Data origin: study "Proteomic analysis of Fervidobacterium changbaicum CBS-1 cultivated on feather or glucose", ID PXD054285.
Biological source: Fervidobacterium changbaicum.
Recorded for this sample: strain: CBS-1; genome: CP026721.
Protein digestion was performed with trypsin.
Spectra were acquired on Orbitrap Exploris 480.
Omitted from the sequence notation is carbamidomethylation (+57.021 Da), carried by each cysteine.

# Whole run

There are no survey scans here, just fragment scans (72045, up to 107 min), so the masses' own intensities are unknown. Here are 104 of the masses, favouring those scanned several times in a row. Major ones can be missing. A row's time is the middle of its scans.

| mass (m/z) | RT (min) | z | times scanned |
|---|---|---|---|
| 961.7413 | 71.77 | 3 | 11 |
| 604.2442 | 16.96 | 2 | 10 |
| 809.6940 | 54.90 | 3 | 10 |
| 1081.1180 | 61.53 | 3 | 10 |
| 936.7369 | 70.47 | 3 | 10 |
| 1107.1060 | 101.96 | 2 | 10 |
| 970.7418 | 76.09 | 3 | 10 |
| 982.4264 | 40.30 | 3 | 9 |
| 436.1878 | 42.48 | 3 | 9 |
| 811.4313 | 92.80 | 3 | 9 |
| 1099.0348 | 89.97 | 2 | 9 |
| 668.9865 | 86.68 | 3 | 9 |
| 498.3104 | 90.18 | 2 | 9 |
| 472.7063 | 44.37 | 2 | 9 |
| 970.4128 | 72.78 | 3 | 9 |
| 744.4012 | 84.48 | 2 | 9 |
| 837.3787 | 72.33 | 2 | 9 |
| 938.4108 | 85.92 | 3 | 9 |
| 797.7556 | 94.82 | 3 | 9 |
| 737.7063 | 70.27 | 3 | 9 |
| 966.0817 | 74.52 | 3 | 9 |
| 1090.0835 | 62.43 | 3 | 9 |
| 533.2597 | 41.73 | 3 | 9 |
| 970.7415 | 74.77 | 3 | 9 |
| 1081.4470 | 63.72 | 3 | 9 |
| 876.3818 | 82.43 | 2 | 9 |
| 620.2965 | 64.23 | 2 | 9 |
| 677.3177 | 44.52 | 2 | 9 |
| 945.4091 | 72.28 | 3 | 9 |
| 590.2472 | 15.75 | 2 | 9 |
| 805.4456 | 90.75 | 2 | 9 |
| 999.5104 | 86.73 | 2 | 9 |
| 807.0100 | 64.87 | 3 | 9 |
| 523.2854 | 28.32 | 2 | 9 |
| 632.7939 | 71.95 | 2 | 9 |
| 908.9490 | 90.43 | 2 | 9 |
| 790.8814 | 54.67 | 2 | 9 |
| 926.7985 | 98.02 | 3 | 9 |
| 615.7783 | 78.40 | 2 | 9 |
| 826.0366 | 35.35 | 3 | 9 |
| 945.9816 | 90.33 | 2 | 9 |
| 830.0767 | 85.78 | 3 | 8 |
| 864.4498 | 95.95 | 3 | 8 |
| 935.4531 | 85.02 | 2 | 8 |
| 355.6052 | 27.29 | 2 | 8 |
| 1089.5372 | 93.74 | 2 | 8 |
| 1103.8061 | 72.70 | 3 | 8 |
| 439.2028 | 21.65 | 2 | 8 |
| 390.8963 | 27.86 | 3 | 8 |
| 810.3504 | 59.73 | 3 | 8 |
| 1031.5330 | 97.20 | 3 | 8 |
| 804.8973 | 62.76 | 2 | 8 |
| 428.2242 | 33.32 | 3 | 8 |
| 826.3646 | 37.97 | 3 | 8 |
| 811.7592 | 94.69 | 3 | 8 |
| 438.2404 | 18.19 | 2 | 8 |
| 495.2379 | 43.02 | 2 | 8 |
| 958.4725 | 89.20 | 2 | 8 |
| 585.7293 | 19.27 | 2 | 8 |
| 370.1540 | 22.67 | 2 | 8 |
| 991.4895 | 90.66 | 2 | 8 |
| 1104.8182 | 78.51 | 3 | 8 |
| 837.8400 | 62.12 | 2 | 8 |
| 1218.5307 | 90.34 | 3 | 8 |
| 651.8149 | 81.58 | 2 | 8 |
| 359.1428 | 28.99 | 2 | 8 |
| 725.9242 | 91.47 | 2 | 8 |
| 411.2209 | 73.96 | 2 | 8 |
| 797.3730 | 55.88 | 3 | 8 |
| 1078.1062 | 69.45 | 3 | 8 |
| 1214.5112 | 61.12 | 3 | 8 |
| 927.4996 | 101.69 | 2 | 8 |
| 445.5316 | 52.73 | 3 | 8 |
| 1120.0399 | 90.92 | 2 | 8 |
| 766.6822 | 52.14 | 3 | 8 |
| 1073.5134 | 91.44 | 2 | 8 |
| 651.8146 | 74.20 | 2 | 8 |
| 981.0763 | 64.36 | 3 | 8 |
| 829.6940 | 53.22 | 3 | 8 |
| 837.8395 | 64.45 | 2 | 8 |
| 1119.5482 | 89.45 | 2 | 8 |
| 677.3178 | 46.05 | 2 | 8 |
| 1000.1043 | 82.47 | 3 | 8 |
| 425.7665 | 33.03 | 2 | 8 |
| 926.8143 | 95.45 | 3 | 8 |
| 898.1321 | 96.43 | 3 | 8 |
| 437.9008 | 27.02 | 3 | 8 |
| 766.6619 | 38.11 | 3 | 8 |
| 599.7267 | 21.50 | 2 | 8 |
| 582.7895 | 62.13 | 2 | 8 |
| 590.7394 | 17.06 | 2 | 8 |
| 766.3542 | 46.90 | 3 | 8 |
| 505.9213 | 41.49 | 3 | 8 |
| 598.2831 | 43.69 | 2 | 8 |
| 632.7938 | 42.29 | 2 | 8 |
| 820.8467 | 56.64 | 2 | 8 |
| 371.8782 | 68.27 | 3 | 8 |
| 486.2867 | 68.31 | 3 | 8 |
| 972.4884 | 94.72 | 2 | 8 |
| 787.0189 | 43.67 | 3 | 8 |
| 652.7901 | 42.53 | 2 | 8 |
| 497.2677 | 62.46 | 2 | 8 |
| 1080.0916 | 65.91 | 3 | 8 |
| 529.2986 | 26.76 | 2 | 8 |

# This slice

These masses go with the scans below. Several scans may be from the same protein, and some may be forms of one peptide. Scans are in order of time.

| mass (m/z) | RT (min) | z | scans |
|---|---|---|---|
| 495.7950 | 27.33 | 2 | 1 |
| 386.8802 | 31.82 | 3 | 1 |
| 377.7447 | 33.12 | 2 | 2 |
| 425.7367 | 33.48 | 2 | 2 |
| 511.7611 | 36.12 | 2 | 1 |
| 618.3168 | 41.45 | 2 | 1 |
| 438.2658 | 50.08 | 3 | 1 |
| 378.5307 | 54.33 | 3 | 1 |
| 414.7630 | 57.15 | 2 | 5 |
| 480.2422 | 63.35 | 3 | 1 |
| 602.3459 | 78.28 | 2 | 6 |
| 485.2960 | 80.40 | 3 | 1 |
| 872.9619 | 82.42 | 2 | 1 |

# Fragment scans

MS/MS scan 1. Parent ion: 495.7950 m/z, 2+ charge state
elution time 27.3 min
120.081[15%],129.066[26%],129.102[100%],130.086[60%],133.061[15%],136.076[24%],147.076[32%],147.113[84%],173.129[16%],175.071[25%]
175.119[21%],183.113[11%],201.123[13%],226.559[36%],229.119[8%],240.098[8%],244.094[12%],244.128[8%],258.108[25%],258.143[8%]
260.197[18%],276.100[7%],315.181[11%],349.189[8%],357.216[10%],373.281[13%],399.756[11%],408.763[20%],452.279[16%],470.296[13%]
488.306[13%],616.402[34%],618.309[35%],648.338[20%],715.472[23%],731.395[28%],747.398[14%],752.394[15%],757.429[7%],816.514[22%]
Labelled peaks: 129.102: y1-H2O | 147.113: y1 | 130.086: y1-NH3 | 618.309: b6 | 616.402: y5 | 147.076: a2 | 731.395: b7 | 258.108: b3-H2O | 175.071: b2 | 715.472: y6 | 816.514: y7 | 408.763: y7^2+ | 260.197: y2 | 173.129: int(TV-CO) | 452.279: y8^2+ | 201.123: int(TV) | 373.281: y3 | 488.306: y4 | 470.296: y4-H2O | 183.113: int(TV-H2O) | 399.756: y7-H2O^2+ | 357.216: int(KDI) | 244.128: int(KD) | 229.119: int(DI)
Assignment: SSTVKDILK (very strong)
Protein: MATE family efflux transporter (CBS1_09940, A0ABX5QUE1)

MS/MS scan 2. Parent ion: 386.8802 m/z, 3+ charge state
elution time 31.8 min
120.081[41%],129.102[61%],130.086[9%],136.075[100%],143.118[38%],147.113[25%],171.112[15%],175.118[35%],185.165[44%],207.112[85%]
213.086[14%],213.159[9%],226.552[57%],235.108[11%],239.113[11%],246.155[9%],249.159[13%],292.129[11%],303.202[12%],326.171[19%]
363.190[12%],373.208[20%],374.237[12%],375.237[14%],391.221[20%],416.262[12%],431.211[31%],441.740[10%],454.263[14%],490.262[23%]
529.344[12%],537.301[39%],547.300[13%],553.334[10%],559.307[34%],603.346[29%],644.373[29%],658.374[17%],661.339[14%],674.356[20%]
Labelled peaks: 136.075: imm. Y | 175.118: y1 | 644.373: y6 | 391.221: y7^2+ | 249.159: a2 | 363.190: b6-H2O^2+ | 416.262: y4 | 529.344: y5 | 441.740: y8^2+ | 246.155: y2
Assignment: YITHDLAVAR (very strong)
Protein: ABC transporter ATP-binding protein (CBS1_04820, A0ABX5QRQ2)

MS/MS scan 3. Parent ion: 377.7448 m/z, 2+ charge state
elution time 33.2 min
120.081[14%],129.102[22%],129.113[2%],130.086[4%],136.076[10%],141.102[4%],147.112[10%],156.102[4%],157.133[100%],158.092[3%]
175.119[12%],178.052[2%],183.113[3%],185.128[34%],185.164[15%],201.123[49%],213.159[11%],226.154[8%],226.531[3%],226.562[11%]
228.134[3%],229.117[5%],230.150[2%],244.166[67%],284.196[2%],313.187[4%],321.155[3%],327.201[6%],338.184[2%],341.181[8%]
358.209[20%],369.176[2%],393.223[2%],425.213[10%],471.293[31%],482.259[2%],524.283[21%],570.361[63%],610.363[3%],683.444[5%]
Labelled peaks: 157.133: a2 | 244.166: y2 | 570.361: y5 | 185.128: b2 | 471.293: y4 | 129.102: y1-H2O | 358.209: y3 | 185.164: int(LV-CO) | 213.159: int(LV) | 147.112: y1 | 341.181: y3-NH3 | 226.154: y2-H2O | 327.201: int(VLN) | 683.444: y6 | 130.086: y1-NH3 | 228.134: int(LN) | 284.196: b3
Assignment: ALVLNPK (very strong)
Protein: ABC transporter ATP-binding protein (CBS1_04820, A0ABX5QRQ2)

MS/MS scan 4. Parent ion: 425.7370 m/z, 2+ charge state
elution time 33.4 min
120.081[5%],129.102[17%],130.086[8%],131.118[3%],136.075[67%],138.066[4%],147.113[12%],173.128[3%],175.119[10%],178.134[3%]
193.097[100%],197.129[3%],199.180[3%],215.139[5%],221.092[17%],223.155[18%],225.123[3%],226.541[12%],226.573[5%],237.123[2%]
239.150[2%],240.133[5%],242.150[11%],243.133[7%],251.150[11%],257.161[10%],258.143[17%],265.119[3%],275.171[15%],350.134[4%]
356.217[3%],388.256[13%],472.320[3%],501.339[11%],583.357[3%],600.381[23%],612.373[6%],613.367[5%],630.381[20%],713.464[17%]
Labelled peaks: 193.097: a2 | 136.075: imm. Y | 630.381: y5 | 129.102: y1-H2O | 258.143: y2-NH3 | 221.092: b2 | 275.171: y2 | 388.256: y3 | 147.113: y1 | 242.150: int(IQ) | 501.339: y4 | 257.161: y2-H2O | 130.086: y1-NH3 | 243.133: int(EI) | 612.373: y5-H2O | 215.139: int(EI-CO) | 350.134: b3 | 225.123: int(EI-H2O) | 356.217: int(EII)
Assignment: GYEIIQK (weak); alternatively GYELIQK (weak)
These differ only by I and L, which have the same mass.
Protein: TldD/PmbA family protein (CBS1_07075, A0ABX5QSL0)

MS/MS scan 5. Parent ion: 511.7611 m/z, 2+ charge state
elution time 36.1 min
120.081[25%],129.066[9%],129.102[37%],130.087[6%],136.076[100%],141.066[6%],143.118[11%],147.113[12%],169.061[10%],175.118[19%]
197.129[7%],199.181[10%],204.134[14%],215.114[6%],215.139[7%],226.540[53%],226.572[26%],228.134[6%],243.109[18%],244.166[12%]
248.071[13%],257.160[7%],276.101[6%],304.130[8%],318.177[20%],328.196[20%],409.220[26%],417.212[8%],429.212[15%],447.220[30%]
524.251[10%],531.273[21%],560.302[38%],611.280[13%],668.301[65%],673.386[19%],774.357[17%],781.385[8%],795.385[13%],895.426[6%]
Labelled peaks: 136.076: imm. Y | 560.302: y5 | 129.102: y1-H2O | 447.220: y4 | 318.177: y3 | 673.386: y6 | 429.212: y4-H2O | 204.134: y2 | 147.113: y1 | 169.061: b2-H2O | 130.087: y1-NH3
Assignment: EGYLIENGK (very strong)
Protein: TldD/PmbA family protein (CBS1_07075, A0ABX5QSL0)

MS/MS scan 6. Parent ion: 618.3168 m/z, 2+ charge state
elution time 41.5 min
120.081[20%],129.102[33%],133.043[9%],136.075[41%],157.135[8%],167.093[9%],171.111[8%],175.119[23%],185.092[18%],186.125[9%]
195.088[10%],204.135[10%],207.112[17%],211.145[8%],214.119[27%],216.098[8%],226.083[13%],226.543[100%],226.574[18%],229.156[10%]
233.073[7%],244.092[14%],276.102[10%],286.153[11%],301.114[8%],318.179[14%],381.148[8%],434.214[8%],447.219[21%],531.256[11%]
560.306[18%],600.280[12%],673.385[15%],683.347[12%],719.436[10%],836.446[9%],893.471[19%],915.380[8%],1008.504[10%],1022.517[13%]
Relative to scan 5, the neutral mass is about 213.11 Da heavier. Recurring here: scan 5's y2, y3, y4, y5 and y6.
Labelled peaks: 136.075: imm. Y | 129.102: y1-H2O | 214.119: b2 | 447.219: y4 | 893.471: y8 | 560.306: y5 | 673.385: y6 | 318.179: y3 | 1022.517: y9 | 204.135: y2 | 186.125: a2 | 836.446: y7 | 301.114: int(NEG)
Assignment: VNEGYLIENGK (very strong)
Protein: TldD/PmbA family protein (CBS1_07075, A0ABX5QSL0)

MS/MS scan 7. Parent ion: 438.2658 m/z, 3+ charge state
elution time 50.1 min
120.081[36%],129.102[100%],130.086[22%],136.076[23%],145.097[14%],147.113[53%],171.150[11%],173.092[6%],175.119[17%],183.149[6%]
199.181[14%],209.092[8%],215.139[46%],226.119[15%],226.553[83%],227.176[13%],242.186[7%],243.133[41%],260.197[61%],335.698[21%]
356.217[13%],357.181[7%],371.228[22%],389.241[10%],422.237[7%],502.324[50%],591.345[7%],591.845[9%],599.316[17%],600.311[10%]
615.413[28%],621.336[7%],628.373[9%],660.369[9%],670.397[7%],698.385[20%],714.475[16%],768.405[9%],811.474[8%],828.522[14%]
Labelled peaks: 129.102: y1-H2O | 260.197: y2 | 147.113: y1 | 502.324: y4 | 215.139: a2 | 243.133: b2 | 615.413: y5 | 130.086: y1-NH3 | 371.228: y3-H2O | 698.385: b6 | 599.316: b5 | 714.475: y6 | 199.181: int(LL-CO) | 828.522: y7 | 356.217: int(LLE) | 227.176: int(LL) | 389.241: y3 | 591.845: y10-NH3^2+ | 811.474: b7 | 242.186: y2-H2O | 357.181: b3 | 591.345: y10-H2O^2+
Assignment: LENKNVLLEIK (very strong)
Protein: ABC transporter ATP-binding protein (CBS1_04820, A0ABX5QRQ2)

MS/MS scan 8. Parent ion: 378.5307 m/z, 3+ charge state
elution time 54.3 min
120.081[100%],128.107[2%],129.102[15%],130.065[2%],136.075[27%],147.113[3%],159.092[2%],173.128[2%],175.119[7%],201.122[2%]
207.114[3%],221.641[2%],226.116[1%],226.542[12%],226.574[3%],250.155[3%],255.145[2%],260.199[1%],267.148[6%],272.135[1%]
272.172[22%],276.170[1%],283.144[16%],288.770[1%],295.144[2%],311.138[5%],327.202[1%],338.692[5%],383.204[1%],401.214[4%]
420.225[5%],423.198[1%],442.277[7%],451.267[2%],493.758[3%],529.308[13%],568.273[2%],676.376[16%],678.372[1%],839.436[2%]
Labelled peaks: 120.081: imm. F | 136.075: imm. Y | 272.172: y2 | 283.144: int(FY-CO) | 676.376: y5 | 529.308: y4 | 175.119: y1 | 267.148: a2 | 311.138: int(FY) | 338.692: y5^2+ | 420.225: y6^2+ | 401.214: y3 | 493.758: y7^2+ | 255.145: y2-NH3 | 839.436: y6 | 568.273: int(YFKE) | 295.144: b2 | 423.198: b6-NH3^2+ | 383.204: y3-H2O | 276.170: int(FK)
Assignment: FFYFKEPR (very strong)
Protein: Uncharacterized protein (CBS1_03970, A0ABX5QUN3)

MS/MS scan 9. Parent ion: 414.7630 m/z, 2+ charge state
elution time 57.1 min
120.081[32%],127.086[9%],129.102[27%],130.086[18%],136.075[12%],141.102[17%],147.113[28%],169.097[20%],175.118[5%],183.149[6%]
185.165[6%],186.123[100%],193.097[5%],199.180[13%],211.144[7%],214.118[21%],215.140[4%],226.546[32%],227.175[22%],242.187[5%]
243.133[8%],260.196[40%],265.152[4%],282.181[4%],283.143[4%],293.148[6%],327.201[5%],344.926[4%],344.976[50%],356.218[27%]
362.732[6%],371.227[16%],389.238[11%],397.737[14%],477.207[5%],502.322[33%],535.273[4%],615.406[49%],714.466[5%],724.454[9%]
Against scan 7, the neutral mass is about 484.26 Da lighter. Shared peaks include that scan's y1, y2, y3, y4 and y5. Moved by the same mass: that scan's b6 to 214.118 (b2 here), b7 to 327.201 (b3 here).
Labelled peaks: 186.123: a2 | 615.406: y5 | 260.196: y2 | 502.322: y4 | 147.113: y1 | 356.218: int(LLE) | 129.102: y1-H2O | 227.175: int(LL) | 214.118: b2 | 130.086: y1-NH3 | 371.227: y3-H2O | 199.180: int(LL-CO) | 389.238: y3 | 243.133: int(LE) | 327.201: b3 | 242.187: y2-H2O | 215.140: int(LE-CO)
Assignment: NVLLEIK (strong); alternatively NVILEIK (very weak)
These differ only by I and L, which have the same mass.
Protein: ABC transporter ATP-binding protein (CBS1_04820, A0ABX5QRQ2)

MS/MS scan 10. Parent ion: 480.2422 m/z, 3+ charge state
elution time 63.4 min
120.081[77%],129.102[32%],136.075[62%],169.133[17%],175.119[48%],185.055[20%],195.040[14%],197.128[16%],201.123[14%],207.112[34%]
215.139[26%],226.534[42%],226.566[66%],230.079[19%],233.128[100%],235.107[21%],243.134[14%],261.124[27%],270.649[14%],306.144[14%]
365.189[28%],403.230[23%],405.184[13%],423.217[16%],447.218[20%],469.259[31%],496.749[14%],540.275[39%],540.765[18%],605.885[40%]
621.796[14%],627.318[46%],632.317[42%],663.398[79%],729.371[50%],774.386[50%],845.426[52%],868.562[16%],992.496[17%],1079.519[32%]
Labelled peaks: 233.128: int(PY-CO) | 120.081: imm. F | 136.075: imm. Y | 845.426: y7 | 774.386: y6 | 175.119: y1 | 627.318: y5 | 540.275: y9^2+ | 207.112: int(SF-CO) | 1079.519: y9 | 261.124: int(PY) | 403.230: y3 | 235.107: int(SF) | 447.218: b4 | 169.133: a2 | 992.496: y8 | 197.128: b2 | 423.217: y7^2+ | 621.796: y10^2+ | 270.649: y4^2+ | 496.749: y8^2+ | 306.144: int(SFA)
Assignment: VPYSFAFSHIDR (very strong)
Protein: MATE family efflux transporter (CBS1_09940, A0ABX5QUE1)

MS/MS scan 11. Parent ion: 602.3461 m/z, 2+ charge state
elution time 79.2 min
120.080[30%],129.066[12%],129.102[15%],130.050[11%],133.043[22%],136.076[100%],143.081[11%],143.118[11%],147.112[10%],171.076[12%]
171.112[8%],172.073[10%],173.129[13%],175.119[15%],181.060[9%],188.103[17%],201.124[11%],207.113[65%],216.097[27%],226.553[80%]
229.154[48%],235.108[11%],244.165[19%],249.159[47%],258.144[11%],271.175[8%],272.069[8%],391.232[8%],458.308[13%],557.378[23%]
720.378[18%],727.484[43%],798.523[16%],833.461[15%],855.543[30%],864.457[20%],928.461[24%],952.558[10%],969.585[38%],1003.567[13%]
Labelled peaks: 207.113: a2 | 727.484: y7 | 969.585: y10 | 120.080: imm. F | 855.543: y9 | 557.378: y5 | 798.523: y8 | 175.119: y1 | 458.308: y4 | 235.108: b2 | 952.558: y10-NH3 | 271.175: y2-NH3
Assignment: SFNGAGIVGILR (very strong)
Protein: MATE family efflux transporter (CBS1_09940, A0ABX5QUE1)

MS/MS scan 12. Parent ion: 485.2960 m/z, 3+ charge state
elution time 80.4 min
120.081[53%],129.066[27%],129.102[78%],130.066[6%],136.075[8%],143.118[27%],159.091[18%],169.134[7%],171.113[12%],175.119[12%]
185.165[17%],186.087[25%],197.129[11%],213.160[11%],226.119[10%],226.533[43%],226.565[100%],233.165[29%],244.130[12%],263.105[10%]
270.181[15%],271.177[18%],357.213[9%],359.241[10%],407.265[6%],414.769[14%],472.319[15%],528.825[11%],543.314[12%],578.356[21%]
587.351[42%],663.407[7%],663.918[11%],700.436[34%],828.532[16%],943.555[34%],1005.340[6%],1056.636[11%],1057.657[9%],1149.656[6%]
Labelled peaks: 587.351: y5 | 700.436: y6 | 943.555: y8 | 129.066: b2 | 186.087: b3 | 578.356: y10^2+ | 828.532: y7 | 472.319: y4 | 270.181: int(GLV) | 414.769: y7^2+ | 175.119: y1 | 1056.636: y9 | 528.825: y9^2+ | 359.241: y3 | 357.213: int(LDK) | 663.407: y12^2+
Assignment: GAGLVLDKIDILAR (very strong)
Protein: Cell shape-determining protein MreB (mreB, A0AAE5XCT6)

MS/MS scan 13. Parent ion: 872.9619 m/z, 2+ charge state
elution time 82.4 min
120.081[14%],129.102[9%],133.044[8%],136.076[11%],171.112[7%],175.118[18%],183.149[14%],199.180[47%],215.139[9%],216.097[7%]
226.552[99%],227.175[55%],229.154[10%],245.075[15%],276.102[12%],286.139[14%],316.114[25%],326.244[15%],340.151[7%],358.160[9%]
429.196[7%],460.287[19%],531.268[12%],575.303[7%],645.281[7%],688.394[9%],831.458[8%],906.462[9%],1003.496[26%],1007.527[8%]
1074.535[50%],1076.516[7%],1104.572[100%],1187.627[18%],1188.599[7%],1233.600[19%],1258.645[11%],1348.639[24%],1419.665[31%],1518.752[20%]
Labelled peaks: 1104.572: y10 | 227.175: b2 | 199.180: a2 | 1419.665: y13 | 316.114: int(ADE) | 1348.639: y12 | 1518.752: y14 | 460.287: y4 | 1233.600: y11 | 175.118: y1 | 326.244: b3 | 245.075: int(DE) | 286.139: int(VAD) | 688.394: y6 | 906.462: y8 | 1007.527: y9 | 171.112: int(VA)
Assignment: LIVADEPTSMLDVSVR (very strong)
Protein: ABC transporter ATP-binding protein (CBS1_04820, A0ABX5QRQ2)

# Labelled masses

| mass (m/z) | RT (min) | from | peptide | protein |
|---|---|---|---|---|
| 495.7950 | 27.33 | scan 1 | SSTVKDILK | MATE family efflux transporter (A0ABX5QUE1) |
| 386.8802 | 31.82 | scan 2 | YITHDLAVAR | ABC transporter ATP-binding protein (A0ABX5QRQ2) |
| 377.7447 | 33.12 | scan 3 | ALVLNPK | ABC transporter ATP-binding protein (A0ABX5QRQ2) |
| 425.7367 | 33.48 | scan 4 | GYEIIQK (I or L uncertain) | TldD/PmbA family protein (A0ABX5QSL0) |
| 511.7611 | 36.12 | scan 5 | EGYLIENGK | TldD/PmbA family protein (A0ABX5QSL0) |
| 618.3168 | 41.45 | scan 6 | VNEGYLIENGK | TldD/PmbA family protein (A0ABX5QSL0) |
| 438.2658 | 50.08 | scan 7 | LENKNVLLEIK | ABC transporter ATP-binding protein (A0ABX5QRQ2) |
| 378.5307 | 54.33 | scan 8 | FFYFKEPR | Uncharacterized protein (A0ABX5QUN3) |
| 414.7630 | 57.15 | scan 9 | NVLLEIK | ABC transporter ATP-binding protein (A0ABX5QRQ2) |
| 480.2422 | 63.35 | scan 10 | VPYSFAFSHIDR | MATE family efflux transporter (A0ABX5QUE1) |
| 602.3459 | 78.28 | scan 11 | SFNGAGIVGILR | MATE family efflux transporter (A0ABX5QUE1) |
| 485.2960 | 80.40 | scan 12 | GAGLVLDKIDILAR | mreB |
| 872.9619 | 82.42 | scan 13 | LIVADEPTSMLDVSVR | ABC transporter ATP-binding protein (A0ABX5QRQ2) |

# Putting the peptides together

- Scans 1, 10 and 11: 3 peptides of MATE family efflux transporter (CBS1_09940, A0ABX5QUE1). These scans cover residues 2-10, 214-225 and 362-373 of its 460 residues.
- Scans 2, 3, 7, 9 and 13: 5 peptides of ABC transporter ATP-binding protein (CBS1_04820, A0ABX5QRQ2). These scans cover residues 3-13, 172-194 and 214-223 of its 331 residues.
- Scans 4, 5 and 6: 3 peptides of TldD/PmbA family protein (CBS1_07075, A0ABX5QSL0). These scans cover residues 392-402 and 416-422 of its 465 residues.